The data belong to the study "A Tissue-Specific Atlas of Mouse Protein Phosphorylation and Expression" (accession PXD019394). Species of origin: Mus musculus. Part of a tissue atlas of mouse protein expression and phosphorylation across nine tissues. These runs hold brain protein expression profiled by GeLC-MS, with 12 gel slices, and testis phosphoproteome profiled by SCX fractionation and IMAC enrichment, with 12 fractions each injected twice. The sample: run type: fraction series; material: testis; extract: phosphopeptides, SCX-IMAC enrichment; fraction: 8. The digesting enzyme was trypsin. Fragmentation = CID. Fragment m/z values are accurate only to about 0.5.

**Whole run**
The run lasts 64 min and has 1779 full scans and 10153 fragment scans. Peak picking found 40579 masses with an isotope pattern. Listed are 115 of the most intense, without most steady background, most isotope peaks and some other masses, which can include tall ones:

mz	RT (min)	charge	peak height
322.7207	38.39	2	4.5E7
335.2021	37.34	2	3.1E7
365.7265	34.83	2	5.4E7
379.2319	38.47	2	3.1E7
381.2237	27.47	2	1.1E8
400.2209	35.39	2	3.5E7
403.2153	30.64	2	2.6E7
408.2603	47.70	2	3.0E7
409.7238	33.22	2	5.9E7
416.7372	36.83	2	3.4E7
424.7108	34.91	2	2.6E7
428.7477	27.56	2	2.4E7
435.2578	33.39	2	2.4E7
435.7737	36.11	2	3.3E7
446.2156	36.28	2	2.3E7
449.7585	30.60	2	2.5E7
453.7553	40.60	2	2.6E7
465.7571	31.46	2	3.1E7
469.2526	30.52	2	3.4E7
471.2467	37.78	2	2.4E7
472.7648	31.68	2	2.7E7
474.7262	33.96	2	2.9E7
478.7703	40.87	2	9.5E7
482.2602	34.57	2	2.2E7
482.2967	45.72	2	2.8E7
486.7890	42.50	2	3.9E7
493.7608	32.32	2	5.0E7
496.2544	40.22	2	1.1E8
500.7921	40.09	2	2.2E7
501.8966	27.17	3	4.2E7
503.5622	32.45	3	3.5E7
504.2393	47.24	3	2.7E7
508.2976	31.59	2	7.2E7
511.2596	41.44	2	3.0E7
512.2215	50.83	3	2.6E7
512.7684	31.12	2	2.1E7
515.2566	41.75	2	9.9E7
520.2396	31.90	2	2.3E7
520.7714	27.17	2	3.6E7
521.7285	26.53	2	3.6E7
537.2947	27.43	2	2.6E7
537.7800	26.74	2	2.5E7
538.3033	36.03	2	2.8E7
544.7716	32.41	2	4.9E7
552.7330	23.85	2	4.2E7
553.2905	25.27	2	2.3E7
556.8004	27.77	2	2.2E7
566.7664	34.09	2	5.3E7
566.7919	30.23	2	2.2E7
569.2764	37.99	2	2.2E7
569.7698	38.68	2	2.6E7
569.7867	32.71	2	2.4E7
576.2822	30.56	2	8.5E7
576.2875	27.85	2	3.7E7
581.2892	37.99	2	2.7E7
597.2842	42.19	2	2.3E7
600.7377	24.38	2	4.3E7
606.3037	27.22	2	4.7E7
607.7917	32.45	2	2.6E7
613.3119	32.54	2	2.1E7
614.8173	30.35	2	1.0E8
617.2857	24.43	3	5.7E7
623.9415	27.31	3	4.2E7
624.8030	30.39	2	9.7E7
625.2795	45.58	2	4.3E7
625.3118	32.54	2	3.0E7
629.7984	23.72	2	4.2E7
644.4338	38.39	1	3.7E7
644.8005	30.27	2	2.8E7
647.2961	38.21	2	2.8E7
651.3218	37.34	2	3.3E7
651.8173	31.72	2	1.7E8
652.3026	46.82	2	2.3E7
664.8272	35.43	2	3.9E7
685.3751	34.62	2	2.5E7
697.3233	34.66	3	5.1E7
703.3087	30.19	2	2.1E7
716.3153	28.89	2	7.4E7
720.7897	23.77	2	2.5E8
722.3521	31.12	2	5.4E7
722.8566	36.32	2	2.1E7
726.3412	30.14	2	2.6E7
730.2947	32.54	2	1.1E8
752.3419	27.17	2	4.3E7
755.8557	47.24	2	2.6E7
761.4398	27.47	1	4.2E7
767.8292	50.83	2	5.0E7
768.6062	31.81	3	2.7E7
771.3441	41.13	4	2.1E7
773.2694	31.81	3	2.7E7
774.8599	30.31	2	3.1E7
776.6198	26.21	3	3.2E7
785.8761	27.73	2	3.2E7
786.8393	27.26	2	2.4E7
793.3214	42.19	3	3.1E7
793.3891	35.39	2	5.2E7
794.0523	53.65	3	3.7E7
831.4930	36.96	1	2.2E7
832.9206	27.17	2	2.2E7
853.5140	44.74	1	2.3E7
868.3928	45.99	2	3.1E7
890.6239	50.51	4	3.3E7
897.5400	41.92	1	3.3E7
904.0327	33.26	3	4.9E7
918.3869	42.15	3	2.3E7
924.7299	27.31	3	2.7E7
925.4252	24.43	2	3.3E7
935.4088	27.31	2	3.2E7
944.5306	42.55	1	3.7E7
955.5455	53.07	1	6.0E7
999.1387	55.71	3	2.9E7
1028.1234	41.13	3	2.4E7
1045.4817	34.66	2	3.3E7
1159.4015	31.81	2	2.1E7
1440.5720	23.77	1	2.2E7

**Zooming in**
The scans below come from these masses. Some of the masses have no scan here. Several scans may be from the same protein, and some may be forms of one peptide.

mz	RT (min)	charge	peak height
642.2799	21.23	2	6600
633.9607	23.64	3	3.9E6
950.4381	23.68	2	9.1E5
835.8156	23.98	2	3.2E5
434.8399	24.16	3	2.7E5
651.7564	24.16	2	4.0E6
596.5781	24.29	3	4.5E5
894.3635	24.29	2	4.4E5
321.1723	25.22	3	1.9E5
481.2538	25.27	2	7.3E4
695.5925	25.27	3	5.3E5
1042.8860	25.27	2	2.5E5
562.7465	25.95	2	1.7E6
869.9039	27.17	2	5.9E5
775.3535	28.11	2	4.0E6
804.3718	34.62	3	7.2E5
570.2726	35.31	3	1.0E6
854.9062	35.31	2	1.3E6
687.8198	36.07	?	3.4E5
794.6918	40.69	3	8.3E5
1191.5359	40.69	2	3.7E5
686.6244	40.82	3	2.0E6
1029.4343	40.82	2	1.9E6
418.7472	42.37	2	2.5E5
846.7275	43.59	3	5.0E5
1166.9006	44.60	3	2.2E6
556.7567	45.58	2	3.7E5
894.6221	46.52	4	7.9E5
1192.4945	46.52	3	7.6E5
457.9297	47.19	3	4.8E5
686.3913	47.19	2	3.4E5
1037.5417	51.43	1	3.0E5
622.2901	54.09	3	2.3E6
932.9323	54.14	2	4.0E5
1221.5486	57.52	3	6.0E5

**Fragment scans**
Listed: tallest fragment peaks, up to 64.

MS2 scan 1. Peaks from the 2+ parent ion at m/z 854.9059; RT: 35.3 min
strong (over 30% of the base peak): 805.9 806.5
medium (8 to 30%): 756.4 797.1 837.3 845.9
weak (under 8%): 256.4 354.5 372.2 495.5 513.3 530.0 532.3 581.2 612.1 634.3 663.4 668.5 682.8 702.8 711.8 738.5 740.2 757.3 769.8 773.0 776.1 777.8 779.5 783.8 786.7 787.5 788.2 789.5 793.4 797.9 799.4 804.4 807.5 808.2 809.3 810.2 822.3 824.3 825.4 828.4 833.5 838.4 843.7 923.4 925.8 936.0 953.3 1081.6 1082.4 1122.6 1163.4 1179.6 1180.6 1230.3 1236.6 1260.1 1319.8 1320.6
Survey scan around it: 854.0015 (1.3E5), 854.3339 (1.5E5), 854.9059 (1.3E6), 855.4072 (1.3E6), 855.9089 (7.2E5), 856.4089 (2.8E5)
Proposed peptide: TWGSVVRS(ph)PEGTPQK
Confidence in the match: strong, 95%
Alternatives: nothing close
Source protein: Zinc finger C3HC-type protein 1 (Zc3hc1, Q80YV2)
Identified fragments:
y3 +PQK: 372.2
y7: 756.4
y14^2+: 804.4
b8: 953.3
y7-H2O: 738.5
y8-H3PO4: 825.4
b10-H3PO4: 1081.6
parent-H3PO4^2+: 805.9
parent-H2O^2+: 845.9
y7 isotope: 757.3

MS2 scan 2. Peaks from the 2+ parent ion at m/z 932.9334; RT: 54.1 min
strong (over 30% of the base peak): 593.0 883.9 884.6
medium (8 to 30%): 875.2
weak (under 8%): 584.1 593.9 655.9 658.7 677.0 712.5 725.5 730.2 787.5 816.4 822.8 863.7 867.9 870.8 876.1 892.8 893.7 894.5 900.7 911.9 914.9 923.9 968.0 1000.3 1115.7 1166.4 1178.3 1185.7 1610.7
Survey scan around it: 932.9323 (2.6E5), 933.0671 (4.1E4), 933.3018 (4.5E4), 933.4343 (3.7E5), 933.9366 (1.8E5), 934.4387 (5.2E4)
Proposed peptide: (ac)-ATEIGS(ph)PPRFFHMPR
Confidence in the match: strong, 90%
Alternatives: nothing close
Source protein: pre-mRNA 3' end processing protein WDR33 (Wdr33, Q8K4P0)
Identified fragments:
y9^2+: 593.0
b8: 875.2
y6-H2O: 816.4
y12-H3PO4^2+: 712.5
parent-H3PO4^2+: 883.9
parent-H2O^2+: 923.9
b8 isotope: 876.1

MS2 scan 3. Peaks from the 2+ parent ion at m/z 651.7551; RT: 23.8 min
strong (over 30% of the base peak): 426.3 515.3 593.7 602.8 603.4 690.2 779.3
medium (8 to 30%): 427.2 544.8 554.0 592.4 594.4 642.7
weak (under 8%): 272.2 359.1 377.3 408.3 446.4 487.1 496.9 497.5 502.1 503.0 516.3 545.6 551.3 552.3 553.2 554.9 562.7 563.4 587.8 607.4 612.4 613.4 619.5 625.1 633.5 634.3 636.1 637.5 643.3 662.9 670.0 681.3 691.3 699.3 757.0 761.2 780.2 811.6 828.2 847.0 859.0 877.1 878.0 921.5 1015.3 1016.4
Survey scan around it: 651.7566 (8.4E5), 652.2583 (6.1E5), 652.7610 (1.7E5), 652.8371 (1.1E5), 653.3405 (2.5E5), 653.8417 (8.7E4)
Proposed peptide: MRASS(ph)PS(ph)PPGR
Confidence in the match: strong, 95%
Alternatives: nothing close
Source protein: EZH inhibitory protein (Ezhip, B1B0V2)
Identified fragments:
y4: 426.3
y6 +PS(ph): 690.2
y9 +ASS(ph): 1015.3
b5: 613.4
b7 +PS(ph): 877.1
y4-H2O: 408.3
y6-H3PO4: 592.4
b5-H3PO4: 515.3
b7-H3PO4: 779.3
parent-H3PO4^2+: 602.8
parent-H2O^2+: 642.7
y4 isotope: 427.2
b5-H3PO4 isotope: 516.3
y6 isotope: 691.3
b7-H3PO4 isotope: 780.2
b7 isotope: 878.0
y9 isotope: 1016.4

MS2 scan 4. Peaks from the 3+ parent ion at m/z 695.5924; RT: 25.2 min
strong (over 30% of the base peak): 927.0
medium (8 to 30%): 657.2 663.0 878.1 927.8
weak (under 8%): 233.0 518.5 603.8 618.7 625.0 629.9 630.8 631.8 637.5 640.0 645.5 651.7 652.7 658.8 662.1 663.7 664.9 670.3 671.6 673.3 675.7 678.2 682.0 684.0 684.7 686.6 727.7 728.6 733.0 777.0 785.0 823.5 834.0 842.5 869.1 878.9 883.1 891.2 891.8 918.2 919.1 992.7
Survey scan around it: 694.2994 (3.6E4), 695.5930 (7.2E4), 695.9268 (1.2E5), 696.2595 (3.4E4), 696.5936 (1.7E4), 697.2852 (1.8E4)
Proposed peptide: TMADNSS(ph)DEYEEDNKEK
Confidence in the match: moderate, 75%
Alternatives: TMADNS(ph)SDEYEEDNKEK [very weak, 20%]
The doubt is over which residue is modified.
Source protein: Intraflagellar transport protein 46 homolog (Ift46, A0A5F8MPR6)
Identified fragments (best match):
y12^2+: 777.0
y13^2+ +N: 834.0
y15^2+ +AD: 927.0
b2 +TM: 233.0
y12-H3PO4^2+: 727.7
y13-H3PO4^2+: 785.0
y15-H3PO4^2+: 878.1
parent-H3PO4^3+: 663.0

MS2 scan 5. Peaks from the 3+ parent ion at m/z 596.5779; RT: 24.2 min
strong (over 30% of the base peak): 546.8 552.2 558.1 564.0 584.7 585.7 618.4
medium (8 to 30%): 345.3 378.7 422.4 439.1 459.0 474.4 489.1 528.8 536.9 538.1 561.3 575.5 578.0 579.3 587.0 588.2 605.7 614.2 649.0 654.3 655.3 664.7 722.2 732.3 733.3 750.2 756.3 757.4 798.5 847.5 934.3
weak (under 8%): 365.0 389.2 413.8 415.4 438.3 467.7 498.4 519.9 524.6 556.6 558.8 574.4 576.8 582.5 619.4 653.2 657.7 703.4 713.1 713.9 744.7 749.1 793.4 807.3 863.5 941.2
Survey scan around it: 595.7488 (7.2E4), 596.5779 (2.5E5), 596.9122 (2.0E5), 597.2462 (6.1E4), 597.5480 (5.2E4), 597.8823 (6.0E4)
Proposed peptide: DSGRGDS(ph)VSDNGSEAVR
Confidence in the match: strong, 90%
Alternatives: nothing close
Source protein: Programmed cell death protein 4 (Pdcd4, Q61823)
Identified fragments:
y3 +AVR: 345.3
y4 +E: 474.4
y5 +S: 561.3
y6 +G: 618.4
y7 +N: 732.3
y8 +D: 847.5
y9 +S: 934.3
y9^2+: 467.7
y15^2+: 793.4
b9: 941.2
b10^2+ +D: 528.8
b12^2+ +NG: 614.2
b13^2+ +S: 657.7
b14^2+ +E: 722.2
b16^2+ +AV: 807.3
b9-H3PO4^2+: 422.4
b11-H3PO4^2+: 536.9
b16-H2O^2+: 798.5
parent-H3PO4^3+: 564.0
y6 isotope: 619.4

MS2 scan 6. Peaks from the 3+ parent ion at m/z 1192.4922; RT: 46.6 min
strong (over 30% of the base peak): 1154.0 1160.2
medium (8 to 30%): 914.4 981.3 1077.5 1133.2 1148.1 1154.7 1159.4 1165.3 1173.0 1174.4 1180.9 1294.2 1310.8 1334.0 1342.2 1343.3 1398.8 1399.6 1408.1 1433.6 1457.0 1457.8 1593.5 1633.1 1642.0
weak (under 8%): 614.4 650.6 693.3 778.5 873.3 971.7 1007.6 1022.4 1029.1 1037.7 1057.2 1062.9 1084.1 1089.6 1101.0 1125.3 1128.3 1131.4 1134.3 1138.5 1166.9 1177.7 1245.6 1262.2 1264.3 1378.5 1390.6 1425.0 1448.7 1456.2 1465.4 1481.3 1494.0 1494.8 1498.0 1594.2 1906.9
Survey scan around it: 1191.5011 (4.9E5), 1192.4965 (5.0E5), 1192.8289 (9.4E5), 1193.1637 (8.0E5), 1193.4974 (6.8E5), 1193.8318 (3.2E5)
Proposed peptide: EFITGDVEPTDAESAWHS(ph)ENEEEDKLAGDM(ox)K
Confidence in the match: strong, 90%
Alternatives: nothing close
Source protein: Nucleosome assembly protein 1-like 4 (Nap1l4, Q78ZA7)
Identified fragments:
y7: 778.5
y9 +ED: 1022.4
y15^2+: 914.4
y16^2+ +W: 1007.6
y23^2+: 1343.3
y25^2+ +VE: 1457.0
b10: 1089.6
b23^2+: 1342.2
b29^2+: 1642.0
y18-H2O^2+: 1077.5
y20-H2O^2+: 1177.7
y22-H3PO4^2+: 1245.6
b8-H2O: 873.3
b24-H2O^2+: 1390.6
b26-H3PO4^3+: 981.3
y23-H3PO4^2+ or y22^2+: 1294.2
y23-H2O^2+ or b23-NH3^2+: 1334.0
b29-NH3^2+ or b29-H2O^2+: 1633.1
parent-H3PO4^3+: 1160.2

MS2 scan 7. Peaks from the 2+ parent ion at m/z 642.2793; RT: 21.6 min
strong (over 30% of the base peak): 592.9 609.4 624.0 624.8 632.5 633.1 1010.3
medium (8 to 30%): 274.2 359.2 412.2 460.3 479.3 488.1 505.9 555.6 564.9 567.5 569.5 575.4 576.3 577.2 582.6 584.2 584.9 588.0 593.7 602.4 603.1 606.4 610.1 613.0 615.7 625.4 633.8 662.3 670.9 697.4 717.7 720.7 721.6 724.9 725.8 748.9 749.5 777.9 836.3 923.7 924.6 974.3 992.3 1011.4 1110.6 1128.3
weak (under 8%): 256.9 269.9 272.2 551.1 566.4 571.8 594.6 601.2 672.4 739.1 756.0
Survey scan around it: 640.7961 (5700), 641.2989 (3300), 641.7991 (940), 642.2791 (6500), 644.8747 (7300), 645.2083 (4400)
Proposed peptide: LC(cam)SSSSSDTSPR
Confidence in the match: very strong, 99%
Alternatives: nothing close
Source protein: Zinc finger C3HC-type protein 1 (Zc3hc1, Q80YV2)
Identified fragments:
y2 +PR: 272.2
y3 +S: 359.2
y4 +T: 460.3
y5 +D: 575.4
y6 +S: 662.3
y7 +S: 749.5
y8 +S: 836.3
y10 +SS: 1010.3
y10^2+: 505.9
b2 +LC(cam): 274.2
parent-H2O^2+: 633.1
y5 isotope: 576.3
y10 isotope: 1011.4

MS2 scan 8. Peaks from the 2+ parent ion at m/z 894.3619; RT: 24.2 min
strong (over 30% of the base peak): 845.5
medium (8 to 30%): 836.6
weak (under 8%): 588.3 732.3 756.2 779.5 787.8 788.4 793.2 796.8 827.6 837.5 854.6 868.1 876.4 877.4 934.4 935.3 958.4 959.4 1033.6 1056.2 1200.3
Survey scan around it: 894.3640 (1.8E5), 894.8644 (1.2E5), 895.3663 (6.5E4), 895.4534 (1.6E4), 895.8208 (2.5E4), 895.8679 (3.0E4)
Same neutral mass as scan 5, at another charge and at about the same time. Shared peaks include that scan's y7, y9 and y15^2+.
Proposed peptide: DSGRGDS(ph)VSDNGSEAVR
Confidence in the match: strong, 85%
Alternatives: nothing close
Source protein: Programmed cell death protein 4 (Pdcd4, Q61823)
Identified fragments:
y7: 732.3
y9 +SD: 934.4
y10 +V: 1033.6
y11 +S(ph): 1200.3
y15^2+: 793.2
y16^2+ +S: 836.6
b6: 588.3
y16-H3PO4^2+: 787.8
b8-H3PO4: 756.2
b10-H3PO4: 958.4
parent-H3PO4^2+: 845.5
y9 isotope: 935.3

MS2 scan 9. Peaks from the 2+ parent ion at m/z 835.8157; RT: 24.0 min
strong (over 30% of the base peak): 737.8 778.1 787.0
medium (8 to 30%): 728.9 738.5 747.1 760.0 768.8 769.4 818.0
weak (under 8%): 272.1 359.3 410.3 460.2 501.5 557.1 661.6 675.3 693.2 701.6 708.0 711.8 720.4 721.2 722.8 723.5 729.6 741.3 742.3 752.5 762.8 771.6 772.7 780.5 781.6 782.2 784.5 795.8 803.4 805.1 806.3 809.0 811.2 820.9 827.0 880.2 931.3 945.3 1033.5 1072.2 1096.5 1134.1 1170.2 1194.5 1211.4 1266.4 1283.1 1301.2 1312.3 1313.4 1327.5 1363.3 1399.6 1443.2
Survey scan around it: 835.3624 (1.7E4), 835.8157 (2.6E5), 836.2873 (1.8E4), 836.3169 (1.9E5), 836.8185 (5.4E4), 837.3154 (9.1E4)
Proposed peptide: ARLC(cam)SSSS(ph)S(ph)DTSPR
Confidence in the match: moderate, 65%
Alternatives: ARLC(cam)SSS(ph)SS(ph)DTSPR [very weak, 15%]; ARLC(cam)SSS(ph)S(ph)SDTSPR [very weak, 5%]
The doubt is over which residue is modified.
Source protein: Zinc finger C3HC-type protein 1 (Zc3hc1, Q80YV2)
Identified fragments (best match):
y2 +PR: 272.1
y4 +TS: 460.2
y10: 1170.2
y7-H3PO4: 811.2
parent-H3PO4^2+: 787.0
parent-H2O^2+: 827.0

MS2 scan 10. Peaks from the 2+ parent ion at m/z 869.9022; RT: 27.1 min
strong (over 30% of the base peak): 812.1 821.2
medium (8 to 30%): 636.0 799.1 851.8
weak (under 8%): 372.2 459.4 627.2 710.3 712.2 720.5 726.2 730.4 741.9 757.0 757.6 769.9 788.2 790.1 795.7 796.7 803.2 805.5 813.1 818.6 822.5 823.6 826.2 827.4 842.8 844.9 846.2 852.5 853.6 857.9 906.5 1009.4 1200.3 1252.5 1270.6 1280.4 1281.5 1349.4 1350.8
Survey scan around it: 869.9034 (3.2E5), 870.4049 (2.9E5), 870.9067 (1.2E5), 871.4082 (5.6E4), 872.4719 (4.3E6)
Proposed peptide: LSTS(ph)PATRDEAASPGAK
Confidence in the match: moderate, 80%
Alternatives: LST(ph)SPATRDEAASPGAK [very weak, 10%]
The doubt is over which residue is modified.
Source protein: Transcription factor 20 (Tcf20, Q9EPQ8)
Identified fragments (best match):
y4: 372.2
y5 +S: 459.4
y13: 1270.6
y13^2+: 636.0
y15^2+ +TS(ph): 769.9
b9: 1009.4
b7-H2O: 720.5
parent-H3PO4^2+: 821.2

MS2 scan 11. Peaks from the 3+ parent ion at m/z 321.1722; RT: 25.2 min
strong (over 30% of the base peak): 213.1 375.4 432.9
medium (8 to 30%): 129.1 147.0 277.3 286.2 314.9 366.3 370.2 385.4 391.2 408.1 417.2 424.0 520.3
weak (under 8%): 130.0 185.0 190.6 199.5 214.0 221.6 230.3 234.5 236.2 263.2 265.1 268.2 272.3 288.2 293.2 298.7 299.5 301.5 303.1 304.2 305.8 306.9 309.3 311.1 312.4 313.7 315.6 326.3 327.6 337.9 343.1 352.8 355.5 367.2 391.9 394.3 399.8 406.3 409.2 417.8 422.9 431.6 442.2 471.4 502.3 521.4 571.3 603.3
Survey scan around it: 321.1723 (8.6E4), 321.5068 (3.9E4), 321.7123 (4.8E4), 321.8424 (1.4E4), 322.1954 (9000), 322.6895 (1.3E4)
Proposed peptide: QEALELMK
Confidence in the match: strong, 95%
Alternatives: nothing close
Source protein: Biotinidase (Btd, Q8CIF4)
Identified fragments:
y1 +K: 147.0
y3 +LM: 391.2
y4 +E: 520.3
y7^2+ +EAL: 417.2
b4: 442.2
b5 +E: 571.3
b5^2+: 286.2
y1-H2O: 129.1
b5-H2O^2+: 277.3
b7^2+ or y7-H2O^2+: 408.1
y4 isotope: 521.4

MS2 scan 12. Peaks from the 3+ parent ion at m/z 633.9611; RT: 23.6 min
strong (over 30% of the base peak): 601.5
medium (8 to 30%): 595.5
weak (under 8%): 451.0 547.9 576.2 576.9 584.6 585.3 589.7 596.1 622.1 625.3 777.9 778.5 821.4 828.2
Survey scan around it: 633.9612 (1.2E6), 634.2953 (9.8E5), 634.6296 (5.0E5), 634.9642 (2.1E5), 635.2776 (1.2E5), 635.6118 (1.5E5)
Proposed peptide: (ac)-SESGS(ph)KSSQPLASKQEK
Confidence in the match: very weak, 20%
Alternatives: (ac)-SESGSKSSQPLAS(ph)KQEK [very weak, 20%]; (ac)-SESGSKSS(ph)QPLASKQEK [very weak, 20%]; (ac)-SESGSKS(ph)SQPLASKQEK [very weak, 20%]
The doubt is over which residue is modified.
Source protein: High mobility group protein HMG-I/HMG-Y (Hmga1, P17095), if the peptide is right
Identified fragments (best match):
y14^2+: 777.9
y15^2+ +S: 821.4
parent-H3PO4^3+: 601.5

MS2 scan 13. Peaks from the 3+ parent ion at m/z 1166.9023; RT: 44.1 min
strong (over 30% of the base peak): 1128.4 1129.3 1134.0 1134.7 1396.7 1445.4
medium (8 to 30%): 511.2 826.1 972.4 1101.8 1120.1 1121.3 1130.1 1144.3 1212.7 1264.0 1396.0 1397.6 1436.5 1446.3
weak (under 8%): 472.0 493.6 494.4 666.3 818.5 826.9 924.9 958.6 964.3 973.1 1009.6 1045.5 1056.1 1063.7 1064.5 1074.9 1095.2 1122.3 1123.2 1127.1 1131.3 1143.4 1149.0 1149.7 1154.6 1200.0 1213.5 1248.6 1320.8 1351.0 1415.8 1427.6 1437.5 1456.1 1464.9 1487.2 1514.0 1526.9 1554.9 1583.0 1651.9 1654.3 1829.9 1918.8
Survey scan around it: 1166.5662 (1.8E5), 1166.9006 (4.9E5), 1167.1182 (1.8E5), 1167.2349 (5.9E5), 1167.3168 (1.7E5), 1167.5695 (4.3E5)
Proposed peptide: AKVET(ph)PPLSAS(ph)PPQQRPPGPGTGDSAQTLPSLR picked at isotope +1
Confidence in the match: moderate, 75%
Alternatives: nothing close
Source protein: TSC22 domain family protein 4 (Tsc22d4, Q9EQN3), if the peptide is right
Identified fragments:
y11: 1144.3
y17^2+: 826.1
y22^2+: 1129.3
y23^2+ +S(ph): 1212.7
y27^2+: 1396.7
y28^2+ +P: 1445.4
b21^2+: 1127.1
b24^2+ +TGD: 1264.0
y22-H2O^2+: 1120.1
y28-H2O^2+: 1436.5
y29-H2O^2+: 1526.9
b5-H3PO4: 511.2
b8-H3PO4: 818.5
b16-H2O: 1829.9
b29-H3PO4^2+: 1464.9
y9 or b18-H3PO4^2+: 972.4
parent-H3PO4^3+: 1134.0

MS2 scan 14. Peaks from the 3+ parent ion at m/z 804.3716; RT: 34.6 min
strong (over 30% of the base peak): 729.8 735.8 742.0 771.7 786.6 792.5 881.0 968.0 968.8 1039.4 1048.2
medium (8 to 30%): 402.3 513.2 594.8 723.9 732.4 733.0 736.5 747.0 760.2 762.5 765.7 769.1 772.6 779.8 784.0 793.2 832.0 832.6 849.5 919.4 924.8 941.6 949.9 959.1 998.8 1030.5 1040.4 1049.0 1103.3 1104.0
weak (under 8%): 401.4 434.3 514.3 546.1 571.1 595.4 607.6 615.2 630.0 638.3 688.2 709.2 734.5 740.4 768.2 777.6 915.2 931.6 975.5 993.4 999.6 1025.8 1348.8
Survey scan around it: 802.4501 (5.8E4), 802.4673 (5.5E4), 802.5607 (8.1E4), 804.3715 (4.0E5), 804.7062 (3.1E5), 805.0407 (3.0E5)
Proposed peptide: TSQC(cam)SSPSLSTSPGS(ph)PTRPQIR
Confidence in the match: strong, 85%
Alternatives: TSQC(cam)SSPSLSTS(ph)PGSPTRPQIR [very weak, 10%]
The doubt is over which residue is modified.
Source protein: Zinc finger E-box-binding homeobox 1 (Zeb1, Q64318)
Identified fragments (best match):
y4: 513.2
y7^2+ +PTR: 434.3
y10^2+ +PGS(ph): 594.8
y11^2+ +S: 638.3
y13^2+ +ST: 732.4
y15^2+ +SL: 832.6
y16^2+ +P: 881.0
y17^2+ +S: 924.8
y18^2+ +S: 968.0
y19^2+ +C(cam): 1048.2
y20^3+ +Q: 742.0
y7-H2O: 849.5
y9-H3PO4: 993.4
y16-H3PO4^2+: 832.0
y18-H2O^2+: 959.1
b18^2+ or b19-H3PO4^2+: 949.9
b19^2+ or y19-H3PO4^2+: 998.8
parent-H3PO4^3+: 771.7
y4 isotope: 514.3

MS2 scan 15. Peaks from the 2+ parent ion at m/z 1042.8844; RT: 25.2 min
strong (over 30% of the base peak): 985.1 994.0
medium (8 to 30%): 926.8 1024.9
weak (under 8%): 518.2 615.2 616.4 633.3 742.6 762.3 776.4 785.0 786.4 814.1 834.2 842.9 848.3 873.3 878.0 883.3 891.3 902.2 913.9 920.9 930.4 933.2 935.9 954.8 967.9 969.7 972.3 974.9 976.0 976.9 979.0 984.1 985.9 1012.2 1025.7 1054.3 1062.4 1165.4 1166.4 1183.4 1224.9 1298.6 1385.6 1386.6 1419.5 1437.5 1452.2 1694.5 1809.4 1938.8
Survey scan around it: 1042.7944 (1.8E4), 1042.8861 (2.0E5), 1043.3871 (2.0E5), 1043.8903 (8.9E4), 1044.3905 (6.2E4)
Proposed peptide: TMADNS(ph)SDEYEEDNKEK
Confidence in the match: strong, 90%
Alternatives: TMADNSS(ph)DEYEEDNKEK [very weak, 10%]
The doubt is over which residue is modified.
Source protein: Intraflagellar transport protein 46 homolog (Ift46, A0A5F8MPR6)
Identified fragments (best match):
y4: 518.2
y5 +D: 633.3
y6 +E: 762.3
y7 +E: 891.3
y9 +EY: 1183.4
y13^2+: 834.2
y15^2+ +AD: 926.8
b8: 902.2
y13-H3PO4^2+: 785.0
y15-H3PO4^2+: 878.0
b9-H3PO4: 933.2
b16-H3PO4^2+: 920.9
parent-H3PO4^2+: 994.0

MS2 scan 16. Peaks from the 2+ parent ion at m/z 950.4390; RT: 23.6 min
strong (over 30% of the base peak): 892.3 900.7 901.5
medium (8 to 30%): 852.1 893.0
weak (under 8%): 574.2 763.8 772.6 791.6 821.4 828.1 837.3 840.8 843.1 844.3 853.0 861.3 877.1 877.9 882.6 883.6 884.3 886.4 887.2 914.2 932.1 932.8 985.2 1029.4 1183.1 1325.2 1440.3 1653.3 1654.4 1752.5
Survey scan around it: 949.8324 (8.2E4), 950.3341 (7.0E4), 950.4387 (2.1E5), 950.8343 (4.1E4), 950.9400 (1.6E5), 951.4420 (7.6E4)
Proposed peptide: (ac)-SESGSKS(ph)SQPLASKQEK
Confidence in the match: very weak, 30%
Alternatives: (ac)-SESGS(ph)KSSQPLASKQEK [very weak, 15%]; (ac)-SES(ph)GSKSSQPLASKQEK [very weak, 15%]; (ac)-SESGSKSSQPLAS(ph)KQEK [very weak, 15%]
The doubt is over which residue is modified.
Source protein: High mobility group protein HMG-I/HMG-Y (Hmga1, P17095), if the peptide is right
Identified fragments (best match):
y8: 900.7
y8-H2O: 882.6
y8-NH3: 883.6
y16-H3PO4^2+: 837.3
y16-H2O^2+: 877.1
parent-H3PO4^2+: 901.5

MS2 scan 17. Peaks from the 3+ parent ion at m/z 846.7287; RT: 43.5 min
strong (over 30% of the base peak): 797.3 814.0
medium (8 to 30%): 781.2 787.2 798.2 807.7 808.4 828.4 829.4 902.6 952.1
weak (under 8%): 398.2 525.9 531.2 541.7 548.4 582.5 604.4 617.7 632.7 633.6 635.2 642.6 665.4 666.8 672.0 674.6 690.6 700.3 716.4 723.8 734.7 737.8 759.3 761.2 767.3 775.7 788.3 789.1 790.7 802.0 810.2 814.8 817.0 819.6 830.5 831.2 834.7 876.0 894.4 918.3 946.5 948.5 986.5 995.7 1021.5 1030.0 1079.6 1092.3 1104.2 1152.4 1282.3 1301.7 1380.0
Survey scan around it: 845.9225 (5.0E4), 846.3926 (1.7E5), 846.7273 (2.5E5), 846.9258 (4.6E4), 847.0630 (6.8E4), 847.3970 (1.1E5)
Proposed peptide: S(ph)RGVS(ph)QEKDGQISSAIVSSVQSK picked at isotope +1
Confidence in the match: strong, 85%
Alternatives: nothing close
Source protein: Splicing factor, suppressor of white-apricot homolog (Sfswap, Q3USH5)
Identified fragments:
y5: 548.4
b11^2+: 666.8
b16^2+: 902.6
b17^2+ +V: 952.1
b18^2+ +S: 995.7
y7-H2O: 716.4
y8-H2O: 829.4
y16-H2O^2+: 808.4
b12-H3PO4^2+: 674.6
b15-H3PO4^2+: 797.3
parent-H3PO4^3+: 814.0

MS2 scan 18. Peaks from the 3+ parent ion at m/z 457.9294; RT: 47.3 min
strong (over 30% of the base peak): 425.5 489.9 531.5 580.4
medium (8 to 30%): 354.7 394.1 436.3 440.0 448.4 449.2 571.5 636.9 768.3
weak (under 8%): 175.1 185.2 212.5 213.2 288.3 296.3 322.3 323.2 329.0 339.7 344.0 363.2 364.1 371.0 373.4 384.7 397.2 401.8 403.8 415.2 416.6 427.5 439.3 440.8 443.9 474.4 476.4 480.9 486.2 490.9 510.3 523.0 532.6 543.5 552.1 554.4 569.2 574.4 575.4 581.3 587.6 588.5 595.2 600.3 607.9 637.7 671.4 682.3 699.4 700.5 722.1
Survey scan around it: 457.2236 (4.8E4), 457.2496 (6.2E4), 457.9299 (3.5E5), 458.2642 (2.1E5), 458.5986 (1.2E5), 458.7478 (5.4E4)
Proposed peptide: VLT(ph)PPKLGLTPR
Confidence in the match: very strong, 99%
Alternatives: nothing close
Source protein: F-box/WD repeat-containing protein 9 (Fbxw9, F8VPX2)
Identified fragments:
y1 +R: 175.1
y4 +LTP: 486.2
y9^2+: 489.9
y10^2+ +T(ph): 580.4
y11^2+ +L: 636.9
b2 +VL: 213.2
b3 +T(ph): 394.1
y10-H3PO4^2+: 531.5
y10-H2O^2+: 571.5
b3-H3PO4: 296.3
a2: 185.2
parent-H3PO4^3+: 425.5

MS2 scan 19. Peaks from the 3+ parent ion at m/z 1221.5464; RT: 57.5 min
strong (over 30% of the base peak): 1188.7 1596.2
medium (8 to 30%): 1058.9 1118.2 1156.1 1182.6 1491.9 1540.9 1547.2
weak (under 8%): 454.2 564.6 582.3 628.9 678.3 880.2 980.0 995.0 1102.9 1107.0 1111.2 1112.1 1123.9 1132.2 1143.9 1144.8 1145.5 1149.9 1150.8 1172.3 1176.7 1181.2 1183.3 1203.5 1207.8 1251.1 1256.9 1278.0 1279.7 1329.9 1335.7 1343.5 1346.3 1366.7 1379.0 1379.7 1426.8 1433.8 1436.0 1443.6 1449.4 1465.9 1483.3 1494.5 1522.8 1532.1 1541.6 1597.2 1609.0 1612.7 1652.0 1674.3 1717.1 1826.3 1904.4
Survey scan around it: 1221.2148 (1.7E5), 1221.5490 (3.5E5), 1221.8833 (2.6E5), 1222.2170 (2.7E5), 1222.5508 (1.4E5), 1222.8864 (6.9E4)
Proposed peptide: NPEIQPLLSLGDYS(ph)T(ph)DEEEDEFLDKQHVIK picked at isotope +1
Confidence in the match: weak, 55%
Alternatives: NPEIQPLLSLGDY(ph)S(ph)TDEEEDEFLDKQHVIK picked at isotope +1 [very weak, 15%]; NPEIQPLLS(ph)LGDYS(ph)TDEEEDEFLDKQHVIK picked at isotope +1 [very weak, 5%]; NPEIQPLLSLGDY(ph)ST(ph)DEEEDEFLDKQHVIK picked at isotope +1 [very weak, 5%]
The doubt is over which residue is modified.
Source protein: Zinc finger B-box domain-containing protein 1 (Zbbx, Q0P5X5)
Identified fragments (best match):
y10^2+: 628.9
y14^2+: 880.2
y21^2+: 1335.7
y22^2+ +S: 1379.0
y25^2+ +PLL: 1540.9
b4: 454.2
b5 +Q: 582.3
b20^2+: 1203.5
y28-H3PO4^3+: 1118.2
y25-H3PO4^2+ or y24^2+: 1491.9
parent-H3PO4^3+: 1188.7

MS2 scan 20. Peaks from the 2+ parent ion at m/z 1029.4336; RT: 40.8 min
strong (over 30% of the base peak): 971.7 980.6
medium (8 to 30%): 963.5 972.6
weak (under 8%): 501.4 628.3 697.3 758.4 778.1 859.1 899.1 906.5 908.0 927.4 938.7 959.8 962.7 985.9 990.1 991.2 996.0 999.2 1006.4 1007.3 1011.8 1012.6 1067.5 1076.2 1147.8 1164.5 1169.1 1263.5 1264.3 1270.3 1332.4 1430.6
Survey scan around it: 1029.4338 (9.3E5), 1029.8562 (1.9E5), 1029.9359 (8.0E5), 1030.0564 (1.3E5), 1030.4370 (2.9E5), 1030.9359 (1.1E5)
Proposed peptide: NELRDS(ph)TEQFQEYYR
Confidence in the match: strong, 95%
Alternatives: nothing close
Source protein: WD repeat-containing protein 47 (Wdr47, Q8CGF6)
Identified fragments:
y3 +YYR: 501.4
y5 +QE: 758.4
y9: 1263.5
y13^2+: 908.0
b5: 628.3
y13-H3PO4^2+: 859.1
y14-H2O^2+: 963.5
b6-H3PO4: 697.3
b8-H3PO4: 927.4
parent-H3PO4^2+: 980.6

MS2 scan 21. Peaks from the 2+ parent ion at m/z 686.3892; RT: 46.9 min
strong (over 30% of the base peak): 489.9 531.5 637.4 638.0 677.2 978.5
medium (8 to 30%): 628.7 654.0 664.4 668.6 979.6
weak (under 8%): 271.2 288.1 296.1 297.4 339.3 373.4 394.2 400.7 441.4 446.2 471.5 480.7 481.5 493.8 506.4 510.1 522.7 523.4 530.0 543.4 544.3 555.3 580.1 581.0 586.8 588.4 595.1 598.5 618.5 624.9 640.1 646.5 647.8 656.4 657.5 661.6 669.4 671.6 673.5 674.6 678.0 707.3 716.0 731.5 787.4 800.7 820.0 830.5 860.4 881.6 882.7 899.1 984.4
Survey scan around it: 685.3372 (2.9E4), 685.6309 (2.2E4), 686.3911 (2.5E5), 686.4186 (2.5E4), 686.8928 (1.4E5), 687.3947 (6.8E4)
Proposed peptide: VLT(ph)PPKLGLTPR
Confidence in the match: very strong, 98%
Alternatives: nothing close
Source protein: F-box/WD repeat-containing protein 9 (Fbxw9, F8VPX2)
Identified fragments:
y3 +TPR: 373.4
y5 +GL: 543.4
y6 +L: 656.4
y8 +PK: 881.6
y9 +P: 978.5
y9^2+: 489.9
b3 +VLT(ph): 394.2
b5 +PP: 588.4
y10-H3PO4^2+: 531.5
b3-H3PO4: 296.1
b6-H3PO4: 618.5
b7-H3PO4: 731.5
parent-H3PO4^2+: 637.4
parent-H2O^2+: 677.2
y9 isotope: 979.6

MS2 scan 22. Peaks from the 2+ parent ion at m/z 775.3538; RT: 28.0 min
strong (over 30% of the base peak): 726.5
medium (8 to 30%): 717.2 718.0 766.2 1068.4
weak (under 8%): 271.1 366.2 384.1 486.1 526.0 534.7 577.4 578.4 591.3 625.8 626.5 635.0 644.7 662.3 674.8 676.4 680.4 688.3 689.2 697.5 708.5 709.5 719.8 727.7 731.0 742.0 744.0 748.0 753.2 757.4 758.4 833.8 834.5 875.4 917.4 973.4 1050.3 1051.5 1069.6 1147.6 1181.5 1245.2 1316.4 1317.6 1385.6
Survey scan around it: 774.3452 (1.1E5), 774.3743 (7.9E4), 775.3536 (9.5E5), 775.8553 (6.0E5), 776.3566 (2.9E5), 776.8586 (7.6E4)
Proposed peptide: SNS(ph)LPHSAVSNAASK
Confidence in the match: moderate, 75%
Alternatives: S(ph)NSLPHSAVSNAASK [very weak, 20%]
The doubt is over which residue is modified.
Source protein: WD repeat-containing protein 20 (Wdr20, Q9D5R2)
Identified fragments (best match):
y6: 577.4
y10^2+: 486.1
y11 +P: 1068.4
y12 +L: 1181.5
y12^2+: 591.3
y13^2+ +S(ph): 674.8
y13-H3PO4^2+: 625.8
b3-H3PO4: 271.1
b4-H3PO4: 384.1
b9-H3PO4: 875.4
b12-H3PO4: 1147.6
parent-H3PO4^2+: 726.5
parent-H2O^2+: 766.2
y6 isotope: 578.4
y11 isotope: 1069.6

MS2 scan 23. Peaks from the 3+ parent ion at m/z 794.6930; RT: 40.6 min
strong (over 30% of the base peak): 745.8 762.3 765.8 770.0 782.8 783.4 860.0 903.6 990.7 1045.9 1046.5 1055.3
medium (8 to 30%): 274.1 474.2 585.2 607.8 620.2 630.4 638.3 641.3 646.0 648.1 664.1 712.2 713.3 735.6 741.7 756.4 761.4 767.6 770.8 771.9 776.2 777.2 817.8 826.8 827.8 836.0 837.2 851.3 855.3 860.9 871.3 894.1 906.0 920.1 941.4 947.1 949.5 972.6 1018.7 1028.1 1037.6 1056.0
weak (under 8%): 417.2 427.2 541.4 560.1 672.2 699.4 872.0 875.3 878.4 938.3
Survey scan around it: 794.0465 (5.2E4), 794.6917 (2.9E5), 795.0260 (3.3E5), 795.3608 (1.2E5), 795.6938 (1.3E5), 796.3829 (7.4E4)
Proposed peptide: SWESSSPVDRPELEAAS(ph)PTTR
Confidence in the match: very strong, 99%
Alternatives: nothing close
Source protein: Zinc finger C3HC-type protein 1 (Zc3hc1, Q80YV2)
Identified fragments:
y4: 474.2
y5 +S(ph): 641.3
y6 +A: 712.2
y7 +A: 783.4
y14^3+: 541.4
y15^2+ +P: 860.0
y16^2+ +S: 903.6
y17^2+ +S: 947.1
y18^2+ +S: 990.7
y19^2+ +E: 1055.3
y20^3+ +W: 765.8
b2 +SW: 274.1
b6: 664.1
b7 +P: 761.4
b15^2+: 836.0
b16^2+ +A: 871.3
y18-H3PO4^2+: 941.4
b15-H2O^2+: 826.8
b17-H3PO4^2+: 906.0
parent-H3PO4^3+: 762.3

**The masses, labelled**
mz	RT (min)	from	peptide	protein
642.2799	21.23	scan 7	LC(cam)SSSSSDTSPR	Zc3hc1
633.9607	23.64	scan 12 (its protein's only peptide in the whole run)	(ac)-SESGS(ph)KSSQPLASKQEK (only a guess)	Hmga1, if the peptide is right (rests on one peptide)
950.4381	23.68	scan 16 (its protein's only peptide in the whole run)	(ac)-SESGSKS(ph)SQPLASKQEK (only a guess)	Hmga1, if the peptide is right (rests on one peptide)
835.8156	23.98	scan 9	ARLC(cam)SSSS(ph)S(ph)DTSPR (site uncertain)	Zc3hc1
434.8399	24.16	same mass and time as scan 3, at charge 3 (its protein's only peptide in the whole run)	MRASS(ph)PS(ph)PPGR	Ezhip (rests on one peptide)
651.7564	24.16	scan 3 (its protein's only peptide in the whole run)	MRASS(ph)PS(ph)PPGR	Ezhip (rests on one peptide)
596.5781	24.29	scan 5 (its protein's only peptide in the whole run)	DSGRGDS(ph)VSDNGSEAVR	Pdcd4 (rests on one peptide)
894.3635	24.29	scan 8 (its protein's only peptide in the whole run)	DSGRGDS(ph)VSDNGSEAVR	Pdcd4 (rests on one peptide)
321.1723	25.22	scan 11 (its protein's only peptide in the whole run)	QEALELMK	Btd (rests on one peptide)
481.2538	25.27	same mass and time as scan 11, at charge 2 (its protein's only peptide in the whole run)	QEALELMK	Btd (rests on one peptide)
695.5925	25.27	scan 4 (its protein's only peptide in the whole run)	TMADNSS(ph)DEYEEDNKEK (site uncertain)	Ift46 (rests on one peptide)
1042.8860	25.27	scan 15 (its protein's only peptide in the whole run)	TMADNS(ph)SDEYEEDNKEK (site uncertain)	Ift46 (rests on one peptide)
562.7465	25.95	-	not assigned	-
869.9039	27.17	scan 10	LSTS(ph)PATRDEAASPGAK (site uncertain)	Tcf20
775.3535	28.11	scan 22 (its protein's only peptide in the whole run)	SNS(ph)LPHSAVSNAASK (site uncertain)	Wdr20 (rests on one peptide)
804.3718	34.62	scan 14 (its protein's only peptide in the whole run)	TSQC(cam)SSPSLSTSPGS(ph)PTRPQIR (site uncertain)	Zeb1 (rests on one peptide)
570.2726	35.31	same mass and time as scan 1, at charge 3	TWGSVVRS(ph)PEGTPQK	Zc3hc1
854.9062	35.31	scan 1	TWGSVVRS(ph)PEGTPQK	Zc3hc1
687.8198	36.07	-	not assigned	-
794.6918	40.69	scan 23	SWESSSPVDRPELEAAS(ph)PTTR	Zc3hc1
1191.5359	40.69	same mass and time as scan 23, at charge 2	SWESSSPVDRPELEAAS(ph)PTTR	Zc3hc1
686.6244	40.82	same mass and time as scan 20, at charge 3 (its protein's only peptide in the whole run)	NELRDS(ph)TEQFQEYYR	Wdr47 (rests on one peptide)
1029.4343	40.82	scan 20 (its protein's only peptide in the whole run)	NELRDS(ph)TEQFQEYYR	Wdr47 (rests on one peptide)
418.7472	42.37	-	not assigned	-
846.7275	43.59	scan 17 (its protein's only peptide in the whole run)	S(ph)RGVS(ph)QEKDGQISSAIVSSVQSK picked at isotope +1	Sfswap (rests on one peptide)
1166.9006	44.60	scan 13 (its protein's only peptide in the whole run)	AKVET(ph)PPLSAS(ph)PPQQRPPGPGTGDSAQTLPSLR picked at isotope +1 (uncertain)	Tsc22d4, if the peptide is right (rests on one peptide)
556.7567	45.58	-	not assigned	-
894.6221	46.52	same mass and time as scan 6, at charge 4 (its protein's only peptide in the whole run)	EFITGDVEPTDAESAWHS(ph)ENEEEDKLAGDM(ox)K	Nap1l4 (rests on one peptide)
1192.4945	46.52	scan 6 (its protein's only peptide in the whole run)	EFITGDVEPTDAESAWHS(ph)ENEEEDKLAGDM(ox)K	Nap1l4 (rests on one peptide)
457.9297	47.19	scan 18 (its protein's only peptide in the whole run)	VLT(ph)PPKLGLTPR	Fbxw9 (rests on one peptide)
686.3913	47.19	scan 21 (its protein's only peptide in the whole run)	VLT(ph)PPKLGLTPR	Fbxw9 (rests on one peptide)
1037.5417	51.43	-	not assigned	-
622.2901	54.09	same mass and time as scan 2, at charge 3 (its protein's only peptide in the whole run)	(ac)-ATEIGS(ph)PPRFFHMPR	Wdr33 (rests on one peptide)
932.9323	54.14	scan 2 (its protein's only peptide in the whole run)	(ac)-ATEIGS(ph)PPRFFHMPR	Wdr33 (rests on one peptide)
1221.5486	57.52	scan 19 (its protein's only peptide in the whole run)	NPEIQPLLSLGDYS(ph)T(ph)DEEEDEFLDKQHVIK picked at isotope +1 (site uncertain)	Zbbx (rests on one peptide)

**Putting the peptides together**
- Scans 1, 7, 9 and 23: 4 peptides of Zinc finger C3HC-type protein 1 (Zc3hc1, Q80YV2). These scans cover residues 17-31, 353-373 and 402-415 of its 501 residues.